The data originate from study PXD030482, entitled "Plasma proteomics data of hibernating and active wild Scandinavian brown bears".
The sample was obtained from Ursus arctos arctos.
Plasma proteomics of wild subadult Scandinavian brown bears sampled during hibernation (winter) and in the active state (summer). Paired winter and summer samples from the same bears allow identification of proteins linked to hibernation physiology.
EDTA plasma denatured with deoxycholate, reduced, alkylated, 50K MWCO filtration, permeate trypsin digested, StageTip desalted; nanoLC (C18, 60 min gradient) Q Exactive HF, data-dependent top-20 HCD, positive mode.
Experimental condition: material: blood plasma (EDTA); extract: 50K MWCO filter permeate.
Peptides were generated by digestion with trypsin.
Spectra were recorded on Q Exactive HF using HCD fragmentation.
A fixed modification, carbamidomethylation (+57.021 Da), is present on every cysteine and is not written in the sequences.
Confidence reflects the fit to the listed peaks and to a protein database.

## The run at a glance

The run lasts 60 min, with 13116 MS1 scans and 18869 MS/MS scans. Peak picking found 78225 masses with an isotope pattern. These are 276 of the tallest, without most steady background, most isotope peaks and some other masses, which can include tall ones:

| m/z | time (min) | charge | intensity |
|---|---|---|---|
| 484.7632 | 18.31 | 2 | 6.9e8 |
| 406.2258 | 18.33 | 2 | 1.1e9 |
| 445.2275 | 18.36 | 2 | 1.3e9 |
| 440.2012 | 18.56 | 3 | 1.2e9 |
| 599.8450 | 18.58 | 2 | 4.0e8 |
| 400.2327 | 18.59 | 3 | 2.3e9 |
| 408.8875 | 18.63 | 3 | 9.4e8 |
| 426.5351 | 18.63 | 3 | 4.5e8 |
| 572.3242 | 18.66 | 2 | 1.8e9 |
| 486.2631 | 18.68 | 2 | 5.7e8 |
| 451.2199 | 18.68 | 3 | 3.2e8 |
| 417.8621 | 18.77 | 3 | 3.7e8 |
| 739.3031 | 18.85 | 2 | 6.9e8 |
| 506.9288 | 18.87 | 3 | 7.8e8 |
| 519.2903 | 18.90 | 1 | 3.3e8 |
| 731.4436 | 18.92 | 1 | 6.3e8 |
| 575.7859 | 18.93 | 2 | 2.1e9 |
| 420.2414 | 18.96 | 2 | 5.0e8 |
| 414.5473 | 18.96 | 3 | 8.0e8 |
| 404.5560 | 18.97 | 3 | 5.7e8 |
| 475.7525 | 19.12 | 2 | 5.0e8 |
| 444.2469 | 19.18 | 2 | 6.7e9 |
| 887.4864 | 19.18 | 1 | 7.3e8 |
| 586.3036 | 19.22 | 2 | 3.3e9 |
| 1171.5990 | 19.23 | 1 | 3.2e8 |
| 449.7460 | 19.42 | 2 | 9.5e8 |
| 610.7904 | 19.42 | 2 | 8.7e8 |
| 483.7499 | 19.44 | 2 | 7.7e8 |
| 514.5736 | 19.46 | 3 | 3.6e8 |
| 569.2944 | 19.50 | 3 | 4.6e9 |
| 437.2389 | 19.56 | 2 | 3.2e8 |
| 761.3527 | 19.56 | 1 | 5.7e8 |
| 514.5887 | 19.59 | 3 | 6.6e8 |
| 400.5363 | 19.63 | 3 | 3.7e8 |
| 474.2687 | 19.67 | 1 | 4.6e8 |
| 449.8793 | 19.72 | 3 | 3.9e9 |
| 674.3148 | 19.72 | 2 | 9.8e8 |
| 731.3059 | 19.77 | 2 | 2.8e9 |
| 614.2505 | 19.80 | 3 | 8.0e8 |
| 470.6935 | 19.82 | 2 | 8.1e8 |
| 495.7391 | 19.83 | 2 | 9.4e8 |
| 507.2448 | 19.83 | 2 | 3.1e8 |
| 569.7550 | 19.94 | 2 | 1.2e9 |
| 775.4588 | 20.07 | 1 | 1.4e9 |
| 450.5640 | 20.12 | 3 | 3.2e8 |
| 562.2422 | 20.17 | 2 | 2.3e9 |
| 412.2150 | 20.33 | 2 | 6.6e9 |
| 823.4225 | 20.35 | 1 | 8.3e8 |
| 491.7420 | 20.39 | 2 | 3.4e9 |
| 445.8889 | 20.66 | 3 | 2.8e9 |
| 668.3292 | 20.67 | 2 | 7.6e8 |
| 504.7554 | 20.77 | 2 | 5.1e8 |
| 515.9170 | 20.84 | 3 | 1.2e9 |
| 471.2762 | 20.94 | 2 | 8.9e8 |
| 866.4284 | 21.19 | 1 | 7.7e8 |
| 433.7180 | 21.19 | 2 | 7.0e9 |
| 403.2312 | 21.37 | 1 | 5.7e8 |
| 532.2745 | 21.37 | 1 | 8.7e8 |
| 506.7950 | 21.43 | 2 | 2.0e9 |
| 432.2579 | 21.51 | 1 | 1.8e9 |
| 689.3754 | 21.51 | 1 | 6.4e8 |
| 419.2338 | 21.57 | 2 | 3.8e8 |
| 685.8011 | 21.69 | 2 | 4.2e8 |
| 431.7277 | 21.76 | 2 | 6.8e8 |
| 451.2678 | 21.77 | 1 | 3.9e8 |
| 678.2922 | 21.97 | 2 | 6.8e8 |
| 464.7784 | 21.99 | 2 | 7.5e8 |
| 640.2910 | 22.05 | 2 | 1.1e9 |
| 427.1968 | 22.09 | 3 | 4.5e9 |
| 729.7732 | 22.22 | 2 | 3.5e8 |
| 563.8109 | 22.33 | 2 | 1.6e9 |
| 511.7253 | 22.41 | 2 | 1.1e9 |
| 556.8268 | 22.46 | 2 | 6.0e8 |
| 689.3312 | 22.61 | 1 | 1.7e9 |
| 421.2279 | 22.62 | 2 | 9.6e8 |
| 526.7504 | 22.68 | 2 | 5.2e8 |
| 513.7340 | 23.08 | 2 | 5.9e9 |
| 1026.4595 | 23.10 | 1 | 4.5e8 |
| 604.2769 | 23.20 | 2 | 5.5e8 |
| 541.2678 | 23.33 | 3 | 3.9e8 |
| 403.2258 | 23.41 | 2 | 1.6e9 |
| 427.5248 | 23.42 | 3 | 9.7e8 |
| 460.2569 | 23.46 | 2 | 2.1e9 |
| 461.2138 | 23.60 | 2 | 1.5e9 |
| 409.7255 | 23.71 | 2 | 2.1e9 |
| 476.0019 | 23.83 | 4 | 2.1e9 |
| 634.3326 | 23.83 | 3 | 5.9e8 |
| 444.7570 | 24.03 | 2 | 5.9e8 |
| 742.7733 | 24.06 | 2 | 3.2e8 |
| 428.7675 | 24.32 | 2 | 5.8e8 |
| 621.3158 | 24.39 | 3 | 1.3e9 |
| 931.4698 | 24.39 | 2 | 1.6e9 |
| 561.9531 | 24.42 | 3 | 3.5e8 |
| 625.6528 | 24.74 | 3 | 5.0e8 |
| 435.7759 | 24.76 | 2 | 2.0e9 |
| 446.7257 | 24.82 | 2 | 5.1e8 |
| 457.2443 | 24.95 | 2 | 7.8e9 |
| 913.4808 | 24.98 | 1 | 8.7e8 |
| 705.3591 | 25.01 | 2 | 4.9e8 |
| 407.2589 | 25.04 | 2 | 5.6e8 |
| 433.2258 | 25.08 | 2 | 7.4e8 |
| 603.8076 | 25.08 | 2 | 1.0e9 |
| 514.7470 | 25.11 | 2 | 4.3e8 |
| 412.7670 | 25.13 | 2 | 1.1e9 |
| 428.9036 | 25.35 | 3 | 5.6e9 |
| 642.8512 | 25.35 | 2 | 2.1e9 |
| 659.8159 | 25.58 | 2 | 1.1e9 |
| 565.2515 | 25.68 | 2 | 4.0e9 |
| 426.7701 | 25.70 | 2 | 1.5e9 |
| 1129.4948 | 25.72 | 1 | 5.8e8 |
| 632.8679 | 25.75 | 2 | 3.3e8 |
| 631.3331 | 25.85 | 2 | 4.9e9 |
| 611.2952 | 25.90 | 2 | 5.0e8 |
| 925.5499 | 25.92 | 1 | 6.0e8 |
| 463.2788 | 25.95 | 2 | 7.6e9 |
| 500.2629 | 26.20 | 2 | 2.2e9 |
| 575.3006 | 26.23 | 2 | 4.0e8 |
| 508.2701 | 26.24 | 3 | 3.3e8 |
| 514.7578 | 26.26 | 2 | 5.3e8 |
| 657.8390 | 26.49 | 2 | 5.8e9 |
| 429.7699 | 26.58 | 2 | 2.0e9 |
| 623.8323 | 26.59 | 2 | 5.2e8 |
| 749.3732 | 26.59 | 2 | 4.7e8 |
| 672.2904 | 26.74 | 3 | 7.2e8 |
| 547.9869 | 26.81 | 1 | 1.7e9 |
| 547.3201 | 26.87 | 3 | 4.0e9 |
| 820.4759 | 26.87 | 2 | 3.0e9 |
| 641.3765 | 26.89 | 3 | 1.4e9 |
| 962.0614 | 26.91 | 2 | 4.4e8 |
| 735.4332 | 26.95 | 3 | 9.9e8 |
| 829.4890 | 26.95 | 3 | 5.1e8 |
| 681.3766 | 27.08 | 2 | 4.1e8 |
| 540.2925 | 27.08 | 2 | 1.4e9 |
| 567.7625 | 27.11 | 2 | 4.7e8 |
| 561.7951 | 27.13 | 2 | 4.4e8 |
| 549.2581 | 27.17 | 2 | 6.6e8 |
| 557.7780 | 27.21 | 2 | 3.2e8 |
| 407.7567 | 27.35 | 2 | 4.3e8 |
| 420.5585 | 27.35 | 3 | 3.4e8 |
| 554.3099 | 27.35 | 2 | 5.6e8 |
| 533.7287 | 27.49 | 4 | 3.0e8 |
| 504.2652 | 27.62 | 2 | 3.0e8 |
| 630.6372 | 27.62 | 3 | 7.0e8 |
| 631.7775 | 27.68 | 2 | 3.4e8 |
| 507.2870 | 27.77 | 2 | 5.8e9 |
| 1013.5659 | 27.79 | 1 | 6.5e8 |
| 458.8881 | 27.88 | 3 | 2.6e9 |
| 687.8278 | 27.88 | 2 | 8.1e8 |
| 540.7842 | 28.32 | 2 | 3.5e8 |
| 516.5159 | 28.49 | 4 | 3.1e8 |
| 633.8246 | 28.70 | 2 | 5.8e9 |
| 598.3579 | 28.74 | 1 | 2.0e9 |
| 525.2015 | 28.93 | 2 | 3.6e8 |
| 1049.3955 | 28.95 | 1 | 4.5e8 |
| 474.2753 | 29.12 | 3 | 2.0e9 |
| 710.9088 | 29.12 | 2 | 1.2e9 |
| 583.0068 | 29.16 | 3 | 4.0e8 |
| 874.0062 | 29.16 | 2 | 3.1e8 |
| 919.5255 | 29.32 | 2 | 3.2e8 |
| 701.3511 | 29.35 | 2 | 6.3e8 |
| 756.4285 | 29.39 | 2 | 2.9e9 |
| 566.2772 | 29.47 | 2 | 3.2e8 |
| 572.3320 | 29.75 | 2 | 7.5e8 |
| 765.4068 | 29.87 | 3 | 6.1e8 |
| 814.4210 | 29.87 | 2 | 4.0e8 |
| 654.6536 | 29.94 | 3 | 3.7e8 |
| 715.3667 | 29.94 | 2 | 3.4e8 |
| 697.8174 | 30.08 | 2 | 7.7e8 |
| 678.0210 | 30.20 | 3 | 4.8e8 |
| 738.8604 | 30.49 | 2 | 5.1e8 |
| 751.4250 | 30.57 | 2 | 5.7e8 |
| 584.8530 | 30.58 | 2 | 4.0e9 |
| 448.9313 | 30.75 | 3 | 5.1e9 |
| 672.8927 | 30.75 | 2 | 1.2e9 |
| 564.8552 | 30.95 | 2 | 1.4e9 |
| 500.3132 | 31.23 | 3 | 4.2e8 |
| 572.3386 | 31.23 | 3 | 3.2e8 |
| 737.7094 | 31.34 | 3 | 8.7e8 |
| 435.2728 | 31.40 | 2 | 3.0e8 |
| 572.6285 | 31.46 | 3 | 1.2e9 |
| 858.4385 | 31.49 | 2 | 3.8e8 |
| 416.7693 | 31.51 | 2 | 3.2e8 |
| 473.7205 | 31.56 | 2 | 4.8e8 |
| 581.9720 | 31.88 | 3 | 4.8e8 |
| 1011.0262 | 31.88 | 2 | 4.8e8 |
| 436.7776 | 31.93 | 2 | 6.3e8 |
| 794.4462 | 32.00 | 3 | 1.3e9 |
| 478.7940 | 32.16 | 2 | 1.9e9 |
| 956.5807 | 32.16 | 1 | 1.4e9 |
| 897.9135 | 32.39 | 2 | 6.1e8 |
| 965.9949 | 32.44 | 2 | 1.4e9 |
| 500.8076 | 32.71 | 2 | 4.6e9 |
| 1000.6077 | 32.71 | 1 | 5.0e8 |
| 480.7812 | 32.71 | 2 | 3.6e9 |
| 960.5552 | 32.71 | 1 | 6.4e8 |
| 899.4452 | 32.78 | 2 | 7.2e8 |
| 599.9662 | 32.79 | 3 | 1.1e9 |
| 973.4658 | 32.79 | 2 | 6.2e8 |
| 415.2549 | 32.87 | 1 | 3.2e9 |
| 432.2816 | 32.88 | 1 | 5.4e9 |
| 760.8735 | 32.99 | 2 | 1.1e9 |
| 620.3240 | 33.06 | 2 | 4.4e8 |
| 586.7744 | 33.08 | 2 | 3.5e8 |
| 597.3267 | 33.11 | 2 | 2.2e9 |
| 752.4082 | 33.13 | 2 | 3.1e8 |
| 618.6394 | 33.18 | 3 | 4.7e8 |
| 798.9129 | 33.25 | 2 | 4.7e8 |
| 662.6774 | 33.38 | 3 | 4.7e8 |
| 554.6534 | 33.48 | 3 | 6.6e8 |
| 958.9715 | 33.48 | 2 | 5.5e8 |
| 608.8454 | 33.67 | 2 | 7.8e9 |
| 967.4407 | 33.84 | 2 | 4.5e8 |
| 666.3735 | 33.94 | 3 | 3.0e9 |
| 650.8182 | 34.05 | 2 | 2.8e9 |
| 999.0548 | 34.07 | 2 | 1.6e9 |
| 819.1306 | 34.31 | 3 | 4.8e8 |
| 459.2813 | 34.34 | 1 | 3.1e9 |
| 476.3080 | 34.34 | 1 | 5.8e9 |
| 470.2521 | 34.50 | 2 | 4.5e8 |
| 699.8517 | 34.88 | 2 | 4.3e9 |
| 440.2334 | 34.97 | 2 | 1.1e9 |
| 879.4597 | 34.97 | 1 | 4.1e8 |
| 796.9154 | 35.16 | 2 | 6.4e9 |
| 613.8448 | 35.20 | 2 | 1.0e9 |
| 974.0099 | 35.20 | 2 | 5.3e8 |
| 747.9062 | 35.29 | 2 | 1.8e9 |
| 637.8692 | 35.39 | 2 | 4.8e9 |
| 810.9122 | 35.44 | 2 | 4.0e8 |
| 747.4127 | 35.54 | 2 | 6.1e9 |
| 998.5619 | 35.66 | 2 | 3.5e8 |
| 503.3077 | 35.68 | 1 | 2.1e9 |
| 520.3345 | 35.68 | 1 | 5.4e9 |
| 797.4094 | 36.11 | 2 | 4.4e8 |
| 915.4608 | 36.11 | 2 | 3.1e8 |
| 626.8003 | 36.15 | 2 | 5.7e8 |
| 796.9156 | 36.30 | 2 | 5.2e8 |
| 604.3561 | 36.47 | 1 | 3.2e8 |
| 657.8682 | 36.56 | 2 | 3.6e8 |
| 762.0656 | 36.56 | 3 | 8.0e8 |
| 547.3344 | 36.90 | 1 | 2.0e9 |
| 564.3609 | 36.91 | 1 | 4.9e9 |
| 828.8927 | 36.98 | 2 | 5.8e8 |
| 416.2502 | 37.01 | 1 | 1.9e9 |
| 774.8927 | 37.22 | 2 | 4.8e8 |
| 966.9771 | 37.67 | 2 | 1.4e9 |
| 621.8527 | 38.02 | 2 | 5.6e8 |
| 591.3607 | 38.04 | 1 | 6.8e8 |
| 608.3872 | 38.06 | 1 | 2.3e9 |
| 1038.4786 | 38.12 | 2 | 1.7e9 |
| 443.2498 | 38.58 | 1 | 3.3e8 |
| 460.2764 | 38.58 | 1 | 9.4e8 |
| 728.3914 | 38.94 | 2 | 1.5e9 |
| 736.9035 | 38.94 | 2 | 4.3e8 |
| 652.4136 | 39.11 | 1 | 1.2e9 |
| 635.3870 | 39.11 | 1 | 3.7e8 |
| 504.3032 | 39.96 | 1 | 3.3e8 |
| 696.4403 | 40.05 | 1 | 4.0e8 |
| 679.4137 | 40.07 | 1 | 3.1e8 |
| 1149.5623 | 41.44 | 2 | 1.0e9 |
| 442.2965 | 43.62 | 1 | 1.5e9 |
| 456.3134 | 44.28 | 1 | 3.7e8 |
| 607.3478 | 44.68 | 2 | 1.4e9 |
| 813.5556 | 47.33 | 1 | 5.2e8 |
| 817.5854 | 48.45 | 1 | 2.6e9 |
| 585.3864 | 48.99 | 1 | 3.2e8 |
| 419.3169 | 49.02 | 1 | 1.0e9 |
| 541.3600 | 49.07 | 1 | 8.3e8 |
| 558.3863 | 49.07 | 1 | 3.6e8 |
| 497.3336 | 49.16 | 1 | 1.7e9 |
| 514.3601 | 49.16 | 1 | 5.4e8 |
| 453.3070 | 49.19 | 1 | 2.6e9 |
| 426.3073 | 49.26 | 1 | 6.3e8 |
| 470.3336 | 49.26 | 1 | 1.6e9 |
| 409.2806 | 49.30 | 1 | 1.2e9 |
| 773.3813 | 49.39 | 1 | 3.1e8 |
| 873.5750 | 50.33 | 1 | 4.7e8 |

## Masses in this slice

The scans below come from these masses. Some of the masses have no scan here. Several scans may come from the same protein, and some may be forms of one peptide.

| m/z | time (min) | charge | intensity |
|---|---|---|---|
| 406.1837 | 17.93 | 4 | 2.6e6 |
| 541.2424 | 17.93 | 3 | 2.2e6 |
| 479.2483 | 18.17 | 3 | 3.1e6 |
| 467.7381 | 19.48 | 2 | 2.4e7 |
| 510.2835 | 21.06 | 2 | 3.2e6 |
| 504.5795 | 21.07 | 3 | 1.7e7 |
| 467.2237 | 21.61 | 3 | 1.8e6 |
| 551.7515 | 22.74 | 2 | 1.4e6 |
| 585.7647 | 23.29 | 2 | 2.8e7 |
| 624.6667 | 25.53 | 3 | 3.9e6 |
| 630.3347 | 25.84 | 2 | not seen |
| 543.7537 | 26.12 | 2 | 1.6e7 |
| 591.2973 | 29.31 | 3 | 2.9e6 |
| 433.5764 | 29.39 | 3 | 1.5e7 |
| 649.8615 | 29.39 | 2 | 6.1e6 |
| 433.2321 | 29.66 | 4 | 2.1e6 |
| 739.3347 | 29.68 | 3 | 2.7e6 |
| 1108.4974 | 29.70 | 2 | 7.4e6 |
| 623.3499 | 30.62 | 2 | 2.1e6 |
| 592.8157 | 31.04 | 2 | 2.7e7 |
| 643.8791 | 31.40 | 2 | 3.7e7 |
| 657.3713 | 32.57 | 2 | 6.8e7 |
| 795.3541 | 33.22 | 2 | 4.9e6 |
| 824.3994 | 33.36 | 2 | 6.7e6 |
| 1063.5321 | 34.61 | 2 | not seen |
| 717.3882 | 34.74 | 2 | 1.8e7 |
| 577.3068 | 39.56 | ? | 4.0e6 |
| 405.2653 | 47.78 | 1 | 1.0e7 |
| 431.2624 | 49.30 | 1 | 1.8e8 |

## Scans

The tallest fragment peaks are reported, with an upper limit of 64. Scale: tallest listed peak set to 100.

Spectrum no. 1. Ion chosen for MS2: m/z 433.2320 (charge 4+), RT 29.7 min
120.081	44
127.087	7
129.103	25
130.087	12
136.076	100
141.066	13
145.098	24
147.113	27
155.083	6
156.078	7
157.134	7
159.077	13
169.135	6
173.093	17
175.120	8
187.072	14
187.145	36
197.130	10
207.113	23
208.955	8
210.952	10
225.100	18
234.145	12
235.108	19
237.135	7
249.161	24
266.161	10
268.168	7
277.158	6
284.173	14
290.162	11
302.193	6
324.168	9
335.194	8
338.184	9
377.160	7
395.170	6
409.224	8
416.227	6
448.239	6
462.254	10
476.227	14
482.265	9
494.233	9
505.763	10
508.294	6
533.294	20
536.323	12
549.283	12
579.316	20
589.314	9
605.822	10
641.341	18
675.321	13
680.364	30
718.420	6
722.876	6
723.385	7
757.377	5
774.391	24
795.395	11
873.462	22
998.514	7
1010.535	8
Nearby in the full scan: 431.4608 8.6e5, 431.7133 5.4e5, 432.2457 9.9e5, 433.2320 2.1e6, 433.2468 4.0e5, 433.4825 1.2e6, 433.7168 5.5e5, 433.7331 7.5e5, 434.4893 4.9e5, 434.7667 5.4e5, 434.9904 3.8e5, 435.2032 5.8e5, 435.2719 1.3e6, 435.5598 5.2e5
Matched peaks:
136.076: imm(Y)
147.113: y1
129.103: y1-H2O
774.391: y6
145.098: a2
873.462: y7
641.341: y11^2
173.093: b2
284.173: y2
675.321: y5
130.087: y1-NH3
549.283: y9^2
505.763: y8^2
266.161: y2-H2O
605.822: y10^2
338.184: LSH internal
324.168: SHV internal
409.224: ALSH internal
268.168: b3-H2O
722.876: y12^2
155.083: b2-H2O
Candidates, best first:
#1 ATLYALSHVVNNYHK [99%]
Probable second peptide in the scan: EQHVLLPFSTK, charge 3, m/z 433.58; its peaks: y3 335.194, b3 395.170, y4 482.265, y5 579.316

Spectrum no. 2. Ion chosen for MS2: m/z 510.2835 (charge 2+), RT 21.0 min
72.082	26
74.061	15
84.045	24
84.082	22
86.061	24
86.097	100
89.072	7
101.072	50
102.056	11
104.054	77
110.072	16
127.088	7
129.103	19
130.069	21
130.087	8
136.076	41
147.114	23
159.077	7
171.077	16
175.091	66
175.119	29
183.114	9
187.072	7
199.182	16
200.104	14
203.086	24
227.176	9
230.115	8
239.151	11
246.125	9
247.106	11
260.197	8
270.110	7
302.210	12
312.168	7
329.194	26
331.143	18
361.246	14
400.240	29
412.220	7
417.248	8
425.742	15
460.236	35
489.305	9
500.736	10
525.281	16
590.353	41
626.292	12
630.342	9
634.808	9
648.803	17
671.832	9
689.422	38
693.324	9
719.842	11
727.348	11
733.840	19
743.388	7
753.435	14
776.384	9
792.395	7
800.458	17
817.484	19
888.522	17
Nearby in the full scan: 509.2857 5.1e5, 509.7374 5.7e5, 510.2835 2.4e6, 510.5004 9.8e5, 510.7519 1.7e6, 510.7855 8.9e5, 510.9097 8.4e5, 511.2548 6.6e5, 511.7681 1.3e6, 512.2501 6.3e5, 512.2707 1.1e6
Matched peaks:
86.097: imm(L/I)
104.054: imm(M)
175.091: a2
101.072: imm(Q)
590.353: y5
689.422: y6
400.240: y7-H2O^2
72.082: imm(V)
84.045: imm(Q-NH3)
203.086: b2
147.114: y1
84.082: imm(K-NH3)
129.103: y1-H2O
817.484: y7
331.143: b3
888.522: y8
800.458: y7-NH3
74.061: imm(T)
200.104: AQ internal
361.246: y3
489.305: y4
130.087: y1-NH3
230.115: TQ internal
260.197: y2
Candidates, best first:
#1 MAQVTQTLK [99%]

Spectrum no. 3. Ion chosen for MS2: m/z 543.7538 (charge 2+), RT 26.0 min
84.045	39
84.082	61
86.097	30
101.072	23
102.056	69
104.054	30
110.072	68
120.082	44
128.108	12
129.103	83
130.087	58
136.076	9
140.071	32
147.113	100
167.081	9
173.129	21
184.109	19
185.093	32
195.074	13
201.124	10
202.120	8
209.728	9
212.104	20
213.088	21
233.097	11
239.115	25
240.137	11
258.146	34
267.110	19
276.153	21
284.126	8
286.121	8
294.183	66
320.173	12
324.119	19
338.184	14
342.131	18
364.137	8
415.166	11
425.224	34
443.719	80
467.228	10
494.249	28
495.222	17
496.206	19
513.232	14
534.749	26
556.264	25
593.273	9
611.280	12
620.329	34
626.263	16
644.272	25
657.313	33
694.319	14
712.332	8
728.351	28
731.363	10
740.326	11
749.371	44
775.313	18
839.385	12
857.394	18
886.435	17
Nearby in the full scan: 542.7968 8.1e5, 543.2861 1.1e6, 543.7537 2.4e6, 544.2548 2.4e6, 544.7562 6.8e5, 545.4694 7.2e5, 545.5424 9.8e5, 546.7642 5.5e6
Matched peaks:
147.113: y1
129.103: y1-H2O
102.056: imm(E)
294.183: y2
84.082: imm(K-NH3)
130.087: y1-NH3
120.082: imm(F)
84.045: imm(E-H2O)
425.224: y3
657.313: y5
104.054: imm(M)
728.351: y6
534.749: p-H2O^2
556.264: y4
644.272: b6-H2O
101.072: a1
213.088: b2-NH3
212.104: b2-H2O
857.394: y7
775.313: b7-H2O
342.131: b3-NH3
513.232: b5-H2O
839.385: y7-H2O
364.137: TMM internal
202.120: a2
Candidates, best first:
#1 QTEATMMFK [99%]

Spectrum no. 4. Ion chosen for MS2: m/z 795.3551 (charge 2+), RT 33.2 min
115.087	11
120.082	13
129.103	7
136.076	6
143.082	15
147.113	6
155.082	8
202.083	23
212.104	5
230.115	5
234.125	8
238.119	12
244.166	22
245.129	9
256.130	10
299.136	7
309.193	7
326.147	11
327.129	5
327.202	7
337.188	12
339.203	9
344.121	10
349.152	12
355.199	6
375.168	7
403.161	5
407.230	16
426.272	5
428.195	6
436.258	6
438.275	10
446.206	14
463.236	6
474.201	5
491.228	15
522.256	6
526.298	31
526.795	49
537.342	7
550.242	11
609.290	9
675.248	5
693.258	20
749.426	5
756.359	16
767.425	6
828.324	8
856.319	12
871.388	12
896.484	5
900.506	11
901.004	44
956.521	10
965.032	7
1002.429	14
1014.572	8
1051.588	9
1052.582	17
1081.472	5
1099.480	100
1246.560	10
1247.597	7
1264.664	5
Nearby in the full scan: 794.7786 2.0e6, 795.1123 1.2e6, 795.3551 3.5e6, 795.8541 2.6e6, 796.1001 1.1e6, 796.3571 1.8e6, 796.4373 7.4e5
Matched peaks:
1099.480: y9
202.083: SN internal
244.166: y2
693.258: PMDFSD internal
756.359: y6
407.230: y3
491.228: b5
143.082: b2
446.206: SNFP internal
1002.429: y8
120.082: imm(F)
871.388: y7
349.152: SNF internal
550.242: y9^2
115.087: a2
326.147: b4-H2O
1246.560: y10
245.129: FP internal
609.290: y5
129.103: y1-H2O
136.076: imm(Y)
522.256: y4
147.113: y1
230.115: b3
1081.472: y9-H2O
212.104: b3-H2O
474.201: b5-NH3
327.129: b4-NH3
Candidates, best first:
#1 AASNFPMDFSDYPK [99%]

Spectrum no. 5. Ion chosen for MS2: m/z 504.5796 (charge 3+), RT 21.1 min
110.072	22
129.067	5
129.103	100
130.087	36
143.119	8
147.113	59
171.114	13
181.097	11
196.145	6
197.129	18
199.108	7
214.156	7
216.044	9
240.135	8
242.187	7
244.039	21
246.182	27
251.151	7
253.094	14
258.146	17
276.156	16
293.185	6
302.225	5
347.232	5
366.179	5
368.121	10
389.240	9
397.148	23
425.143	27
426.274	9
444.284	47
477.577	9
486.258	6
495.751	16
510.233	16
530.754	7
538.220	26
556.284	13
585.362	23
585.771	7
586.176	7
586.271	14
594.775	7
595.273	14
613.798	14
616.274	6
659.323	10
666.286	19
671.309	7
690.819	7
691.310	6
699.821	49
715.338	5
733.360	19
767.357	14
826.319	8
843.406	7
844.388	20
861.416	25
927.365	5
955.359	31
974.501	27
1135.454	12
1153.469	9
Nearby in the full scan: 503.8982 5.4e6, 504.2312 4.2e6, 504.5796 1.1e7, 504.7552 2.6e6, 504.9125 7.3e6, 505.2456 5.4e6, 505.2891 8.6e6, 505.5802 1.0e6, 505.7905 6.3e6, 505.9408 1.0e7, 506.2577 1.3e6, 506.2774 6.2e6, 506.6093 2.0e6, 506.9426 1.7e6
Matched peaks:
129.103: y1-H2O
147.113: y1
699.821: y12^2
444.284: y4
130.087: y1-NH3
425.143: GDDH internal
974.501: y8
246.182: y2
861.416: y7
110.072: imm(H)
844.388: y7-NH3
733.360: y6
258.146: a3
613.798: y10^2
253.094: DH internal
171.114: b2
556.284: y9^2
181.097: PT-H2O internal
368.121: DDH internal
426.274: y4-H2O
143.119: a2
690.819: y12-H2O^2
843.406: y7-H2O
199.108: PT internal
671.309: y11^2
251.151: HL internal
691.310: y12-NH3^2
347.232: y3
366.179: DHL internal
Candidates, best first:
#1 LGDDHLQCEPTVK [99%]

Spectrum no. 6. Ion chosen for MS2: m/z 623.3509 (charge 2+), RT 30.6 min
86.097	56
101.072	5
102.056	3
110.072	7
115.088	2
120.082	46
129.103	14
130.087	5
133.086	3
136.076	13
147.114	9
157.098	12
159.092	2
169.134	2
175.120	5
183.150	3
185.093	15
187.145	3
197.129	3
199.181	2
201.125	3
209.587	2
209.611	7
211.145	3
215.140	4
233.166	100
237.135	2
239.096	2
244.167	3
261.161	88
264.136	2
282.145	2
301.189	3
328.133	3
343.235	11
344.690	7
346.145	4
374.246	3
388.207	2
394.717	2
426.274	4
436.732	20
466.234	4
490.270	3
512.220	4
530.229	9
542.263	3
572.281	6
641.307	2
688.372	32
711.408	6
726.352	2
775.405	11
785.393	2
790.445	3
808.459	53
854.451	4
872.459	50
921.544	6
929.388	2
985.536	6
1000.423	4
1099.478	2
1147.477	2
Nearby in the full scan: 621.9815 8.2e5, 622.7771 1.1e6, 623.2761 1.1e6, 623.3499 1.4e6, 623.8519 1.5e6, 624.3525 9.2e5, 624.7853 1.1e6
Matched peaks:
233.166: a2
261.161: b2
86.097: imm(L/I)
808.459: y8-CH4SO
872.459: y8
120.082: imm(F)
688.372: y6
436.732: y8^2
185.093: PS internal
129.103: y1-H2O
157.098: PS-CO internal
775.405: y7
343.235: y3
147.114: y1
530.229: PSPTM[Oxidation] internal
344.690: y6^2
711.408: y7-CH4SO
985.536: y9
921.544: y9-CH4SO
130.087: y1-NH3
346.145: PTM[Oxidation] internal
426.274: y4-CH4SO
854.451: y8-H2O
374.246: b3
490.270: y4
197.129: PV internal
183.150: IP-CO internal
211.145: IP internal
328.133: PTM[Oxidation]-H2O internal
542.263: PTM[Oxidation]PV internal
264.136: PSP-H2O internal
169.134: PV-CO internal
282.145: PSP internal
388.207: y7^2
Candidates, best first:
#1 FIIPSPTM[Oxidation]PVK [99%]

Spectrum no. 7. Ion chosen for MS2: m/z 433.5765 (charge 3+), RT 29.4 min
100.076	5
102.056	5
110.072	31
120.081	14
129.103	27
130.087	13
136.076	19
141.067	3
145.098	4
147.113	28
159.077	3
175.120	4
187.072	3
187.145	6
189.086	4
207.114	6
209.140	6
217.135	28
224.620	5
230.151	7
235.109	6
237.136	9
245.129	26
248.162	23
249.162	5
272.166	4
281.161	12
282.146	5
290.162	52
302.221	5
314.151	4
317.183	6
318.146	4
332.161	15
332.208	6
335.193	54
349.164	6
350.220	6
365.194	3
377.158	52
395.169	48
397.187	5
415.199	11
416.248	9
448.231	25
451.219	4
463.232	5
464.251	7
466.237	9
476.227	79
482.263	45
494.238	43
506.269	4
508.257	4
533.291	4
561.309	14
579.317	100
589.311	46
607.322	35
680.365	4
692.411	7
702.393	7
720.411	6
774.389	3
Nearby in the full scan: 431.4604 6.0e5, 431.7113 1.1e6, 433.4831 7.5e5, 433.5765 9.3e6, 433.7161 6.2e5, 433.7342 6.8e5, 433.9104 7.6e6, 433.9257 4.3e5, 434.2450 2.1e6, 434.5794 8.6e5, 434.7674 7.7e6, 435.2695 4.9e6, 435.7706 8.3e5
Matched peaks:
579.317: y5
476.227: b4-H2O
335.193: y3
290.162: y5^2
377.158: b3-H2O
395.169: b3
589.311: b5-H2O
482.263: y4
494.238: b4
607.322: b5
110.072: imm(H)
217.135: PF-CO internal
147.113: y1
129.103: y1-H2O
245.129: PF internal
248.162: y2
332.161: PFS internal
561.309: y5-H2O
120.081: imm(F)
130.087: y1-NH3
237.136: HV internal
464.251: y4-H2O
692.411: a6
230.151: y2-H2O
702.393: b6-H2O
207.114: FS-CO internal
350.220: HVL internal
720.411: b6
317.183: y3-H2O
235.109: FS internal
209.140: HV-CO internal
102.056: a1
314.151: PFS-H2O internal
189.086: ST internal
365.194: QHV internal
Candidates, best first:
#1 EQHVLLPFSTK [99%]

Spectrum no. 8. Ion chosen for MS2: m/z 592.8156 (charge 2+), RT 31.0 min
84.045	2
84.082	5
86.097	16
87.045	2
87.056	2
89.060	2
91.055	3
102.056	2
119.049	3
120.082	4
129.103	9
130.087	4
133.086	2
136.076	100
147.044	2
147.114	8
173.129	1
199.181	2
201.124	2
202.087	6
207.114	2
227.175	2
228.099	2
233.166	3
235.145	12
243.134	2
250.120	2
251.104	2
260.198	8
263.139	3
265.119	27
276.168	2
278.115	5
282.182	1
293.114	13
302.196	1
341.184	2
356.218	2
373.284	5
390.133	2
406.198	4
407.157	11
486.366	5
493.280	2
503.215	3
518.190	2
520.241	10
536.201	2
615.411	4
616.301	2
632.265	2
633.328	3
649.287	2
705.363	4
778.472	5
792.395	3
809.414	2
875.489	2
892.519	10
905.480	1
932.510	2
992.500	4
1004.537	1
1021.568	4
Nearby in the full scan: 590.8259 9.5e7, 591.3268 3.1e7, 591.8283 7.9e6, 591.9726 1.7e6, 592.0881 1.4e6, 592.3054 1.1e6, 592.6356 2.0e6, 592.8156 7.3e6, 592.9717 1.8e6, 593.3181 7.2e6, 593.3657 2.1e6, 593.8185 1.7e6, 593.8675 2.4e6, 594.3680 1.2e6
Matched peaks:
136.076: imm(Y)
265.119: a2
86.097: imm(L/I)
293.114: b2
407.157: b3
892.519: y7
520.241: NYEL internal
129.103: y1-H2O
147.114: y1
260.198: y2
486.366: y4
778.472: y6
278.115: NY internal
84.082: imm(K-NH3)
373.284: y3
406.198: YEL internal
130.087: y1-NH3
615.411: y5
1021.568: y8
875.489: y7-NH3
102.056: imm(E)
250.120: NY-CO internal
536.201: ENYE internal
87.056: imm(N)
390.133: b3-NH3
243.134: EL internal
199.181: LI-CO internal
84.045: imm(E-H2O)
227.175: LI internal
356.218: ELI internal
1004.537: y8-NH3
Candidates, best first:
#1 YENYELILK [99%]

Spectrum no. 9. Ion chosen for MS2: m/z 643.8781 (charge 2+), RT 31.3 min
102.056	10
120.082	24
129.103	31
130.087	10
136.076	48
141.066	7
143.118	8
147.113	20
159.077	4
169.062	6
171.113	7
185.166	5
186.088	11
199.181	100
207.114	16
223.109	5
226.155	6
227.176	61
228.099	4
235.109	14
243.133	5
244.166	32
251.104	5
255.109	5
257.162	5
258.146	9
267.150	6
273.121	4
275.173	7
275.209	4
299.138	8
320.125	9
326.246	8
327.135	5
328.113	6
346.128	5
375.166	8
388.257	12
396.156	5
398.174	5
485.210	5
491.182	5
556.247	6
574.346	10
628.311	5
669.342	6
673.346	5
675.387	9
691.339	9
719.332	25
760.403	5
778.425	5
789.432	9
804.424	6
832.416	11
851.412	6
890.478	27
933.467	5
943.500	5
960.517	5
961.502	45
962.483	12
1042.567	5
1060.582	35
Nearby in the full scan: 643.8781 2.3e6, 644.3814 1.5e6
Matched peaks:
199.181: a2
227.176: b2
1060.582: y9
129.103: y1-H2O
890.478: y7
147.113: y1
388.257: y3
130.087: y1-NH3
675.387: y5
258.146: y2-NH3
789.432: y6
326.246: b3
143.118: VA-CO internal
275.173: y2
171.113: VA internal
257.162: y2-H2O
1042.567: y9-H2O
943.500: y8-H2O
Candidates, best first:
#1 LIVATNTWLQK [99%]

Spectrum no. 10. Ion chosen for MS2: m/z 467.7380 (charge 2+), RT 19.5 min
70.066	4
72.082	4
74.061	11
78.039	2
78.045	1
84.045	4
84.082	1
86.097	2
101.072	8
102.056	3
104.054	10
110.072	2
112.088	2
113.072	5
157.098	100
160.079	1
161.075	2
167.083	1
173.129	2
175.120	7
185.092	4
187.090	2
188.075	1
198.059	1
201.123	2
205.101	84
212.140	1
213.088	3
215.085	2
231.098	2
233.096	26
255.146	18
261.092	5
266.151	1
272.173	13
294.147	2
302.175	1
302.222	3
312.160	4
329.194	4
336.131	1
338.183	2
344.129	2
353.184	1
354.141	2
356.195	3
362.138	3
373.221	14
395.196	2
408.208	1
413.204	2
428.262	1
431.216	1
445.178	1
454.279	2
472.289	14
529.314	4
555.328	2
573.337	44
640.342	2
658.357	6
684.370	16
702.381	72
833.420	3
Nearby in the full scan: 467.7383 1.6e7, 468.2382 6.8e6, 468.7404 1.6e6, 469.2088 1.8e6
Matched peaks:
205.101: a2
702.381: y6
573.337: y5
233.096: b2
255.146: y2-NH3
684.370: y6-H2O
472.289: y4
373.221: y3
272.173: y2
74.061: a1
104.054: imm(M)
175.120: y1
261.092: ME internal
84.045: imm(E-H2O)
72.082: imm(V)
70.066: imm(P)
102.056: imm(E)
356.195: y3-NH3
213.088: ET-H2O internal
362.138: b3
833.420: y7
344.129: b3-H2O
231.098: ET internal
201.123: TV internal
173.129: TV-CO internal
215.085: b2-H2O
454.279: y4-H2O
112.088: imm(R-NH3)
555.328: y5-H2O
431.216: ETVT internal
408.208: y7-H2O^2
445.178: b4-H2O
Candidates, best first:
#1 TMETVTPR [99%]

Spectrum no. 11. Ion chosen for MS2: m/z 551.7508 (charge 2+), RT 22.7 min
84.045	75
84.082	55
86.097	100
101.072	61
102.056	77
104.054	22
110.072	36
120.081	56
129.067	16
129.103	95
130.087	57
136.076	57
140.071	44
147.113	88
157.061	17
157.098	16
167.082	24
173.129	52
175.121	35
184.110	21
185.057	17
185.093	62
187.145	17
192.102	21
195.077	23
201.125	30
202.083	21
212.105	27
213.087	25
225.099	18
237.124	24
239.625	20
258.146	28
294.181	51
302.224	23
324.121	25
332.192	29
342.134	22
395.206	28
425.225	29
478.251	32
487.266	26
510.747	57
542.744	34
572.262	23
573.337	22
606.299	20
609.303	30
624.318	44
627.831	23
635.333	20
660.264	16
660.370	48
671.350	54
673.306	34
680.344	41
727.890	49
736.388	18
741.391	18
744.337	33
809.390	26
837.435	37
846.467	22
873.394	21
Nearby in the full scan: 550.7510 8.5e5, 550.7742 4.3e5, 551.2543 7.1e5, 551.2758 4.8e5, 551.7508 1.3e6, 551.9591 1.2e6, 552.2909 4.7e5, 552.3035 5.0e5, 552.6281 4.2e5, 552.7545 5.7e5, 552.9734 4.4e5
Compared with scan 3, this peptide measures about 15.99 Da heavier. Recurring here: that scan's y1, y2 and y3. Shifted by that mass: that scan's y4 to 572.262, y5 to 673.306, y6 to 744.337, y7 to 873.394.
Matched peaks:
129.103: y1-H2O
147.113: y1
102.056: imm(E)
84.045: imm(E-H2O)
101.072: a1
130.087: y1-NH3
120.081: imm(F)
84.082: imm(K-NH3)
294.181: y2
680.344: y6-CH4SO
542.744: p-H2O^2
673.306: y5
744.337: y6
425.225: y3
212.105: b2-H2O
809.390: y7-CH4SO
213.087: b2-NH3
572.262: y4
342.134: b3-NH3
104.054: imm(M)
873.394: y7
660.264: b6-H2O
Candidates, best first:
#1 QTEATM[Oxidation]MFK [95%]

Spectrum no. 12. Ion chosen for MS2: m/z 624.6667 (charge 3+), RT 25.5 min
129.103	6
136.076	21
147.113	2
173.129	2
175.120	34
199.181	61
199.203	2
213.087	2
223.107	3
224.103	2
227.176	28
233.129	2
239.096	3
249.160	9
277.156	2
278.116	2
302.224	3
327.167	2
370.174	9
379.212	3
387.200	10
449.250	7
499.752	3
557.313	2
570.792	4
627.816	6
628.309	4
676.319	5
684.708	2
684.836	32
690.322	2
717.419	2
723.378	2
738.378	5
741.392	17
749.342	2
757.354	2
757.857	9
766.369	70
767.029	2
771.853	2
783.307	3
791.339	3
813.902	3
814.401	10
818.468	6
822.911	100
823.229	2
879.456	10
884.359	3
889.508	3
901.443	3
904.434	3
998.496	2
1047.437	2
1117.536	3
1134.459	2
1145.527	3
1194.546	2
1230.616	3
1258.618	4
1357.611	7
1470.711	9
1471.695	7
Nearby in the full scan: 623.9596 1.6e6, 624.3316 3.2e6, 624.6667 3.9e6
Matched peaks: no assignments
Candidates, best first: no confident match

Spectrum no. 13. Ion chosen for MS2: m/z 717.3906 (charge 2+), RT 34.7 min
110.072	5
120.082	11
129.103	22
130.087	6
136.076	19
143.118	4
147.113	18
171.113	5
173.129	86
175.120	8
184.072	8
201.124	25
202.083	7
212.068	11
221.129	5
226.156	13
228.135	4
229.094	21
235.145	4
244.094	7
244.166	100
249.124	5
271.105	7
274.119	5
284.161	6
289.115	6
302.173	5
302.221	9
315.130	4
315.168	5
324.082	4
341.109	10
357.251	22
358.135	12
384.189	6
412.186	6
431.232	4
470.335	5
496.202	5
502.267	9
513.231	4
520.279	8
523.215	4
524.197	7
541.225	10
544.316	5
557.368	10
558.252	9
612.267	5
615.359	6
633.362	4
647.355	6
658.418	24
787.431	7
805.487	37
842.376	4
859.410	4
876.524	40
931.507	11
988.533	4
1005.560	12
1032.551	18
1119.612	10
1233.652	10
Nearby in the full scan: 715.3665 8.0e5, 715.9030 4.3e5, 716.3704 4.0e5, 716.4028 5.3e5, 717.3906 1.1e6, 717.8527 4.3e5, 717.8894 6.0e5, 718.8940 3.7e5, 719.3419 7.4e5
Matched peaks:
244.166: y2
173.129: a2
876.524: y8
805.487: y7
201.124: b2
658.418: y6
129.103: y1-H2O
357.251: y3
229.094: NN internal
147.113: y1
226.156: y2-H2O
358.135: NNE internal
1005.560: y9
120.082: imm(F)
1233.652: y11
557.368: y5
541.225: b5-NH3
1119.612: y10
558.252: b5
244.094: NE internal
130.087: y1-NH3
412.186: b4-NH3
284.161: TSL-H2O internal
302.173: TSL internal
315.168: b3
470.335: y4
612.267: b6-NH3
249.124: FT internal
221.129: FT-CO internal
315.130: NEA internal
988.533: y9-NH3
228.135: LN internal
Candidates, best first:
#1 SLNNEAFTSLLPK [99%]

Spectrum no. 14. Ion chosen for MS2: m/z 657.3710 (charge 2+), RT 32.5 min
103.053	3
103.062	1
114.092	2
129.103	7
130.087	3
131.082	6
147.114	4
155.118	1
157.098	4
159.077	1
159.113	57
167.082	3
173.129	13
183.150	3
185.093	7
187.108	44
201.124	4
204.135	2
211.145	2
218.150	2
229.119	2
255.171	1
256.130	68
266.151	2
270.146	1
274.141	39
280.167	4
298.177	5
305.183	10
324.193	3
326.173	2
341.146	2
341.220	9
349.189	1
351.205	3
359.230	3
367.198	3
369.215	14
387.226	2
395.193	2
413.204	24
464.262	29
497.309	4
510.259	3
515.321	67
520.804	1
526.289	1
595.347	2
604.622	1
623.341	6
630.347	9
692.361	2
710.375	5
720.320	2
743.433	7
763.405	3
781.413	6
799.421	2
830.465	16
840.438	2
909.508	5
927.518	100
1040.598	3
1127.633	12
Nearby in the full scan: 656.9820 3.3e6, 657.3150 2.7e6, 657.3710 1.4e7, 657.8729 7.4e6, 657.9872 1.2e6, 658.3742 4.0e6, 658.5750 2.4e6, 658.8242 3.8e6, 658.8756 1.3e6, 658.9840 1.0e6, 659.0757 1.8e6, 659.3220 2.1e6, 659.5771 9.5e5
Matched peaks:
927.518: y9
256.130: b3-H2O
515.321: y5
159.113: a2
187.108: b2
274.141: b3
464.262: y9^2
413.204: PSLD internal
830.465: y8
369.215: b4-H2O
1127.633: y11
305.183: y3
630.347: y6
185.093: PS internal
743.433: y7
129.103: y1-H2O
781.413: b8-H2O
623.341: PSLDPI internal
131.082: SA-CO internal
298.177: SLP internal
909.508: y9-H2O
147.114: y1
201.124: y2-NH3
497.309: y5-H2O
157.098: PS-CO internal
280.167: SLP-H2O internal
510.259: PSLDP internal
130.087: y1-NH3
359.230: a4
167.082: PS-H2O internal
1040.598: y10
183.150: LP-CO internal
229.119: LD internal
387.226: b4
211.145: LP internal
799.421: b8
218.150: y2
326.173: LDP internal
520.804: y10^2
159.077: SA internal
Candidates, best first:
#1 SVSLPSLDPISAK [99%]

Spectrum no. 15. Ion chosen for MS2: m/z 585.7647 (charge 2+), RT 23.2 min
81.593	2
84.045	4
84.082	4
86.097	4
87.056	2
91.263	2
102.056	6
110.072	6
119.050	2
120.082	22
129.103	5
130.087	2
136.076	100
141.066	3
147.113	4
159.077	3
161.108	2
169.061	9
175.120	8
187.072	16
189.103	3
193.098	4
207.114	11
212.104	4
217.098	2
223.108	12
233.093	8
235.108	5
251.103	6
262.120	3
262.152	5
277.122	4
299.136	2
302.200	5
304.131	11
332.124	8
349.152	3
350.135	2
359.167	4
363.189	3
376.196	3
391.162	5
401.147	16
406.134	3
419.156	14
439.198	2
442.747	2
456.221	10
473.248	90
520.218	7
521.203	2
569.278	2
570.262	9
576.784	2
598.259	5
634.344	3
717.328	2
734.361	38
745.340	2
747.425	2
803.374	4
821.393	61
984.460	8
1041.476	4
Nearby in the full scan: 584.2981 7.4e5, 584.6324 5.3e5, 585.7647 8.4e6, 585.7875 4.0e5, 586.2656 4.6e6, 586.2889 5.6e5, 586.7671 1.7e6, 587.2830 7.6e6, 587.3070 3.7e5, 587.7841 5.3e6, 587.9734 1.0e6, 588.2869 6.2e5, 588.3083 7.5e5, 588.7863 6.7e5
Matched peaks:
136.076: imm(Y)
473.248: y4
821.393: y7
734.361: y6
120.082: imm(F)
187.072: b2
419.156: b4-H2O
223.108: YS-CO internal
207.114: SF-CO internal
456.221: y4-NH3
570.262: y5-NH3
169.061: b2-H2O
233.093: YS-H2O internal
175.120: y1
332.124: b3-H2O
984.460: y8
251.103: YS internal
102.056: a1
235.108: SF internal
262.152: y2
212.104: NP internal
359.167: y3-NH3
84.045: imm(E-H2O)
1041.476: y9
262.120: FN internal
349.152: SFN internal
159.077: a2
376.196: y3
217.098: SF-H2O internal
569.278: y5-H2O
350.135: b3
87.056: imm(N)
717.328: y6-NH3
299.136: PNS internal
Candidates, best first:
#1 EGYSFNPNSR [99%]

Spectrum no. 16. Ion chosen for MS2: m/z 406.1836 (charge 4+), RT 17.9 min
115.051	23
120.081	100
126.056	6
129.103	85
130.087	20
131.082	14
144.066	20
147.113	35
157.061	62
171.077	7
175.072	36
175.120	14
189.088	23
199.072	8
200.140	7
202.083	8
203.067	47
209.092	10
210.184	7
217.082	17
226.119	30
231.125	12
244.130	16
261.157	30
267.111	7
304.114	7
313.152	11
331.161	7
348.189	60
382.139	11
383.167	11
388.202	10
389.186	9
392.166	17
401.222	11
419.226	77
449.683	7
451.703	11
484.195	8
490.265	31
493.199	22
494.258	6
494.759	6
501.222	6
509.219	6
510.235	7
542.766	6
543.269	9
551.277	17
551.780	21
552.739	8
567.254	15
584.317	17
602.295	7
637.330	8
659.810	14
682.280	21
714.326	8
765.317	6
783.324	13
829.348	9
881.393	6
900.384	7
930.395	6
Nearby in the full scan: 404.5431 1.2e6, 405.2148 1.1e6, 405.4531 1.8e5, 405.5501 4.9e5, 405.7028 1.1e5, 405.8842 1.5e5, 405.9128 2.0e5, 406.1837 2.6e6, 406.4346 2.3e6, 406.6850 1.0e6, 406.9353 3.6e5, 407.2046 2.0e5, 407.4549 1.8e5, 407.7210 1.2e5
Matched peaks:
120.081: imm(F)
129.103: y1-H2O
419.226: y4
348.189: y3
203.067: b2
175.072: a2
147.113: y1
490.265: y5
261.157: y2
189.088: DT-CO internal
493.199: b9^2
130.087: y1-NH3
217.082: DT internal
244.130: y2-NH3
131.082: y2^2
659.810: y12^2
382.139: HED internal
484.195: b9-H2O^2
637.330: y6
202.083: SN internal
199.072: DT-H2O internal
304.114: b3
331.161: y3-NH3
267.111: HE internal
602.295: y11^2
510.235: KHED internal
501.222: y9-NH3^2
Candidates, best first:
#1 SDTN[Deamidated]GKHEDFAASNK [95%]

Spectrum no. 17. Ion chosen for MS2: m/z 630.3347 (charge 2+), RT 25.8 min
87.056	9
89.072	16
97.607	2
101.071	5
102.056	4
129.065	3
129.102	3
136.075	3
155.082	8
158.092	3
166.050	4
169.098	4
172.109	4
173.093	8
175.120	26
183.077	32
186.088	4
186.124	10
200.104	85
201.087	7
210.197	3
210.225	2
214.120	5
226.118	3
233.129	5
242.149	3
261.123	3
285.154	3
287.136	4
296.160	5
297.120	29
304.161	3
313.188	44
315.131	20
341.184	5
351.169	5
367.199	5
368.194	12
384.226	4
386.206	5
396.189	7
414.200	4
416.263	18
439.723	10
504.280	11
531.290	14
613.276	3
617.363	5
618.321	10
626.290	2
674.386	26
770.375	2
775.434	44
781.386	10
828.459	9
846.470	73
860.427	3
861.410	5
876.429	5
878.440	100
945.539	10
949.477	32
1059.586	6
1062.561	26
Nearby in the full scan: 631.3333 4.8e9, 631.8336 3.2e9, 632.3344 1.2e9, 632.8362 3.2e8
Matched peaks:
846.470: y8
775.434: y7
183.077: b2-H2O
297.120: b3-H2O
175.120: y1
674.386: y6
315.131: b3
504.280: y4
945.539: y9
87.056: imm(N)
828.459: y8-H2O
173.093: a2
396.189: b4-H2O
201.087: b2
1059.586: y10
386.206: a4
617.363: y5
102.056: a1
287.136: a3
414.200: b4
158.092: y1-NH3
304.161: y2
285.154: ANV internal
Candidates, best first:
#1 EANVATGISIER [99%]
Probable second peptide in the scan: AQLAPYSDQLR, charge 2, m/z 631.33; its peaks: b2 200.104, b3 313.188, b4 384.226, y3 416.263, y4 531.290, y5 618.321, y6 781.386, y7 878.440, y8 949.477, y9 1062.561

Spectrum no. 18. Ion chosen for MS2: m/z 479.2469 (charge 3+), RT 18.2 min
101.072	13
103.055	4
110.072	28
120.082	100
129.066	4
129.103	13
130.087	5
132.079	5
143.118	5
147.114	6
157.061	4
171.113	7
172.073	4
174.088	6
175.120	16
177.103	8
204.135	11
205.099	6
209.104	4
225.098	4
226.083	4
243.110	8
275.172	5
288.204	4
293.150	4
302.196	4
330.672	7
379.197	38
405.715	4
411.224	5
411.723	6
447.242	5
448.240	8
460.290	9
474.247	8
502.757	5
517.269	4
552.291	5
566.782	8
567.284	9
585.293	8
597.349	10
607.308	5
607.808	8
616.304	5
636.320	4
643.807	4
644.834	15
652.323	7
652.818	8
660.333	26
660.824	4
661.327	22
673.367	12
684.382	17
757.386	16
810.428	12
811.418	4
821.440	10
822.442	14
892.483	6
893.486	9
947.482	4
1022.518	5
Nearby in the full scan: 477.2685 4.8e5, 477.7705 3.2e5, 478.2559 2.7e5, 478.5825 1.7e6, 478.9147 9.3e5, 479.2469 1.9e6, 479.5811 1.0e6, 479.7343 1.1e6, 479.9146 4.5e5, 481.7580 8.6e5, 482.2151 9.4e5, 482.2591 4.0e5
Matched peaks:
120.082: imm(F)
110.072: imm(H)
644.834: y13^2
101.072: imm(Q)
129.103: y1-H2O
673.367: y7
810.428: y8
204.135: y2
607.808: y12-NH3^2
243.110: GQG internal
177.103: a2
474.247: y9^2
205.099: b2
147.114: y1
275.172: y3
552.291: y11^2
130.087: y1-NH3
517.269: y5
405.715: y8^2
947.482: y9
636.320: y13-NH3^2
Candidates, best first:
#1 FGQGVHHGVNQAGK [99%]

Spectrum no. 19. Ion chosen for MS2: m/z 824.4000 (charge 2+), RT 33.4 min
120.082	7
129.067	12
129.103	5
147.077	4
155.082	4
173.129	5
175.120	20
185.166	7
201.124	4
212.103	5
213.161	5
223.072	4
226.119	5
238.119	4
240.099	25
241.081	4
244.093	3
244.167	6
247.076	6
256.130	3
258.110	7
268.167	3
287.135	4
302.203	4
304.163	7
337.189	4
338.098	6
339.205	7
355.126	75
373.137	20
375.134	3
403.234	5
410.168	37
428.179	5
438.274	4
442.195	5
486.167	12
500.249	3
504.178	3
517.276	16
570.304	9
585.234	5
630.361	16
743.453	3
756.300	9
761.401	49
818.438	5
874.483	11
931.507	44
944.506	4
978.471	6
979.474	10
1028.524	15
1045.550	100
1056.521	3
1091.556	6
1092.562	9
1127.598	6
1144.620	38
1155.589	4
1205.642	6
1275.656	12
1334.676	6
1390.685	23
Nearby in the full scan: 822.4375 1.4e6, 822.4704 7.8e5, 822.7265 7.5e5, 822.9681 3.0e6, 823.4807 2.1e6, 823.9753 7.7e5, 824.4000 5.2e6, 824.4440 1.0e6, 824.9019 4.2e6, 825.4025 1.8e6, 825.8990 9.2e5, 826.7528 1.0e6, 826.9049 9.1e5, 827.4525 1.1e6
Matched peaks:
1045.550: y9
355.126: b3-H2O
761.401: y6
931.507: y8
1144.620: y10
240.099: b2-H2O
1390.685: y12
175.120: y1
373.137: b3
630.361: y5
517.276: y4
1028.524: y9-NH3
486.167: b4-H2O
1275.656: y11
874.483: y7
756.300: b7-H2O
304.163: y2
258.110: b2
1127.598: y10-NH3
247.076: DM internal
585.234: b5-H2O
403.234: y3
241.081: b2-NH3
287.135: y2-NH3
504.178: b4
500.249: y4-NH3
244.093: QD internal
375.134: QDM internal
Candidates, best first:
#1 EQDMVNGIMLNVER [99%]

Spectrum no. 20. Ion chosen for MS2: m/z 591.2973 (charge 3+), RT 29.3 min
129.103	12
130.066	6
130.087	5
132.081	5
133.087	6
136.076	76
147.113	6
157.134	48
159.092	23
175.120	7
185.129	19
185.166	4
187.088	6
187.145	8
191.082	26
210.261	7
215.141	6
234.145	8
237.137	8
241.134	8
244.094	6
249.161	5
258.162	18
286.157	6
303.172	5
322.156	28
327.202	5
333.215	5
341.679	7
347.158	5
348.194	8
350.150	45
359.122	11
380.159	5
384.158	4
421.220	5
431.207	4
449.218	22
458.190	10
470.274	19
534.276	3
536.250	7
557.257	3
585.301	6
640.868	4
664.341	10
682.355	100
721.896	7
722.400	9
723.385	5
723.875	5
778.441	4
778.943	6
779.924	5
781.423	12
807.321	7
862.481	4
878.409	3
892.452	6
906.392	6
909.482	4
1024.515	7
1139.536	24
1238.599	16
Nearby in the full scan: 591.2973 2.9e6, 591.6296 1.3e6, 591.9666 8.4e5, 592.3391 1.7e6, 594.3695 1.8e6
Matched peaks:
682.355: y6
136.076: imm(Y)
157.134: a2
350.150: YW internal
322.156: YW-CO internal
1139.536: y10
159.092: imm(W)
449.218: YWV internal
185.129: b2
470.274: y4
258.162: WV-CO internal
1238.599: y11
781.423: y7
129.103: y1-H2O
359.122: DDQ internal
664.341: y6-H2O
458.190: VDDQ internal
234.145: y2
237.137: HV internal
348.194: b3
1024.515: y9
341.679: y6^2
536.250: PDHVS internal
147.113: y1
244.094: DQ internal
286.157: WV internal
585.301: y5
892.452: y8-NH3
130.087: y1-NH3
333.215: y3
909.482: y8
534.276: b4
Candidates, best first:
#1 ALYWVDDQVPDHVSK [99%]

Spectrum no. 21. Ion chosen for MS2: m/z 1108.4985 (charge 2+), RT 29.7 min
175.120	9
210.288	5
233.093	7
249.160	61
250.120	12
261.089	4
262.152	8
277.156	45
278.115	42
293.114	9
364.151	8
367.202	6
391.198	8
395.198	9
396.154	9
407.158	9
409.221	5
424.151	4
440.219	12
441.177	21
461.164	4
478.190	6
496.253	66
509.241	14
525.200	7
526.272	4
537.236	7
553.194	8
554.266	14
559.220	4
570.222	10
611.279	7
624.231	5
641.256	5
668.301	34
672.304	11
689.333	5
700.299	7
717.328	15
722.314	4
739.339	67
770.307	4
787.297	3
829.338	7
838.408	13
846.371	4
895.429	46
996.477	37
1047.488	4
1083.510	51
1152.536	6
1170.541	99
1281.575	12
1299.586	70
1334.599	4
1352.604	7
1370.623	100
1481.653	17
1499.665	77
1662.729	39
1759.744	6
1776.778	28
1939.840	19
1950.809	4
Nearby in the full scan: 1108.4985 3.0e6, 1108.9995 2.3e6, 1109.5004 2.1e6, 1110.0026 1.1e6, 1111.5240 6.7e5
Matched peaks:
1370.623: y14
1170.541: y12
1499.665: y15
1299.586: y13
739.339: y7
496.253: y4
249.160: a2
1083.510: y11
895.429: y9
277.156: b2
278.115: YN internal
1662.729: y16
996.477: y10
668.301: y6
1776.778: y17
441.177: YNY internal
1939.840: y18
1481.653: y15-H2O
717.328: b5
554.266: b4
838.408: y8
1281.575: y13-H2O
250.120: YN-CO internal
440.219: b3
570.222: YNYE internal
407.158: NYE internal
175.120: y1
293.114: YE internal
262.152: y2
391.198: IYN internal
364.151: YEA internal
1352.604: y14-H2O
537.236: b4-NH3
611.279: y5
700.299: b5-NH3
829.338: b6-NH3
1759.744: y17-NH3
1152.536: y12-H2O
689.333: a5
409.221: y3
846.371: b6
722.314: y7-NH3
Candidates, best first:
#1 YIYNYEAESSTGVAGDSFSR [99%]

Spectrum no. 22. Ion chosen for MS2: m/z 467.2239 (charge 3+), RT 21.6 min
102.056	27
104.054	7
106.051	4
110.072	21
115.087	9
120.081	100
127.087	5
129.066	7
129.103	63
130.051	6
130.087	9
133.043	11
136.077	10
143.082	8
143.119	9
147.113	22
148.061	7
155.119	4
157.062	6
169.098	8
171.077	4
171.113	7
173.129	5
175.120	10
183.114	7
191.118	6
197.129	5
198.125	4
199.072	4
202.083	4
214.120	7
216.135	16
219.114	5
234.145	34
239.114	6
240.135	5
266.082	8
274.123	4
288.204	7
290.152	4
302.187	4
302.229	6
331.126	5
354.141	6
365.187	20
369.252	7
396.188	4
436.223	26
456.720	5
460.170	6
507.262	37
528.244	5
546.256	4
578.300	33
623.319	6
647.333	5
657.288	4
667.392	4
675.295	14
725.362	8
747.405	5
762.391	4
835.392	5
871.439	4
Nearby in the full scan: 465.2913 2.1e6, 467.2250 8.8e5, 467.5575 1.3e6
Matched peaks:
120.081: imm(F)
129.103: y1-H2O
507.262: y5
234.145: y2
578.300: y6
102.056: imm(E)
436.223: y4
147.113: y1
365.187: y3
216.135: b2
675.295: b6
130.087: y1-NH3
115.087: AA-CO internal
725.362: y7
143.082: AA internal
214.120: AAA internal
104.054: imm(M)
460.170: NSEE internal
191.118: FA-CO internal
528.244: b5-H2O
331.126: NSE internal
219.114: FA internal
202.083: NS internal
290.152: FAA internal
302.187: a3
657.288: b6-H2O
546.256: b5
274.123: AAM internal
198.125: b2-H2O
Candidates, best first:
#1 SKNSEEFAAAMSK [99%]

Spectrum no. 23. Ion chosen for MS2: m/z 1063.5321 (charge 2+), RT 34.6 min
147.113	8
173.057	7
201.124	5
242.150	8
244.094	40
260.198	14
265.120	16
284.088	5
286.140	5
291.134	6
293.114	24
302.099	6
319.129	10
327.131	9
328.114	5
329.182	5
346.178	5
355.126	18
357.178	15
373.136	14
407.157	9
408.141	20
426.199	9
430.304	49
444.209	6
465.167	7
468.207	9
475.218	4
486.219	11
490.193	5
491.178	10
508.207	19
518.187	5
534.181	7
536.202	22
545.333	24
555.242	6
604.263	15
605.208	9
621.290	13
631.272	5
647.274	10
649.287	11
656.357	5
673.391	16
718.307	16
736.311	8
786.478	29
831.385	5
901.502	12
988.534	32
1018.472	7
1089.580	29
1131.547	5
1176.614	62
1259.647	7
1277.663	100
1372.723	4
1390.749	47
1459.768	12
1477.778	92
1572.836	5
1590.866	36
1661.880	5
Matched peaks:
1277.663: y12
1477.778: y14
1176.614: y11
430.304: y4
1390.749: y13
244.094: QD internal
1590.866: y15
988.534: y9
1089.580: y10
786.478: y7
545.333: y5
293.114: b2
536.202: b5
408.141: b3
508.207: a5
265.120: a2
718.307: b7-H2O
673.391: y6
357.178: DLQ internal
260.198: y2
373.136: EDGA internal
621.290: a6
901.502: y8
1459.768: y14-H2O
649.287: b6
147.113: y1
242.150: LQ internal
736.311: b7
173.057: DG internal
1259.647: y12-H2O
465.167: b4
444.209: SDLQ internal
302.099: EDG internal
329.182: GALS internal
1572.836: y15-H2O
831.385: b8-H2O
518.187: b5-H2O
656.357: y6-NH3
286.140: DGI internal
284.088: EDG-H2O internal
631.272: b6-H2O
201.124: LS internal
1372.723: y13-H2O
Candidates, best first:
#1 YEDGALSLTSTSDLQDGIIK [99%]

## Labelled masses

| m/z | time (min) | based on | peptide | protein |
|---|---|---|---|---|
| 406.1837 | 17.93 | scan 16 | SDTN[Deamidated]GKHEDFAASNK | APOB |
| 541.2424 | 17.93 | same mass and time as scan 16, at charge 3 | SDTN[Deamidated]GKHEDFAASNK | APOB |
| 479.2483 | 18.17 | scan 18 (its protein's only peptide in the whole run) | FGQGVHHGVNQAGK | SBSN (rests on one peptide) |
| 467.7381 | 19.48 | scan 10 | TMETVTPR | APOB |
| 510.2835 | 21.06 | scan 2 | MAQVTQTLK | APOB |
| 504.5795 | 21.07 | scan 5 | LGDDHLQCEPTVK | PROC |
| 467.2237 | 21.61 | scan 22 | SKNSEEFAAAMSK | APOB |
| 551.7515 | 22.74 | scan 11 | QTEATM[Oxidation]MFK | APOB |
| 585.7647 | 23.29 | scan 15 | EGYSFNPNSR | APOB |
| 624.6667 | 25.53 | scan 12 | unlabelled | - |
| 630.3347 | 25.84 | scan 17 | EANVATGISIER | APOB |
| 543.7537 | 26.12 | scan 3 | QTEATMMFK | APOB |
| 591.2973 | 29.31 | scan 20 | ALYWVDDQVPDHVSK | APOB |
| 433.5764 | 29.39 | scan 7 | EQHVLLPFSTK | APOB |
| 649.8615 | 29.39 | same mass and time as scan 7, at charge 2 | EQHVLLPFSTK | APOB |
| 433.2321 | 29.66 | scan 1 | ATLYALSHVVNNYHK | APOB |
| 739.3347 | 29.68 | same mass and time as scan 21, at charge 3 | YIYNYEAESSTGVAGDSFSR | a variant or close relative of APOB |
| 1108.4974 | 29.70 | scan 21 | YIYNYEAESSTGVAGDSFSR | a variant or close relative of APOB |
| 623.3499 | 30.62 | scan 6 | FIIPSPTM[Oxidation]PVK | APOB |
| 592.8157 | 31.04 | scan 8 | YENYELILK | APOB |
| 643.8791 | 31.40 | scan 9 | LIVATNTWLQK | APOB |
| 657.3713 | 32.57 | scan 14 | SVSLPSLDPISAK | APOB |
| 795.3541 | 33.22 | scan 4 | AASNFPMDFSDYPK | APOB |
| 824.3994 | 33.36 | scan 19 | EQDMVNGIMLNVER | APOB |
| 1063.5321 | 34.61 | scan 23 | YEDGALSLTSTSDLQDGIIK | APOB |
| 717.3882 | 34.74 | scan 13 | SLNNEAFTSLLPK | APOB |
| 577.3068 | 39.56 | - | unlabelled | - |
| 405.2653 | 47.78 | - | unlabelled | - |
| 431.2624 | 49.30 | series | likely a PEG-type polymer or detergent, one of a series with steps of C2H4O | - |

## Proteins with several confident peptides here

- Scans 1, 2, 3, 4, 6, 7, 8, 9, 10, 11, 13, 14, 15, 16, 17, 19, 20, 21, 22 and 23: 19 peptides of Apolipoprotein B (APOB, A0A452SJS0, Ursus americanus) or of its close relatives.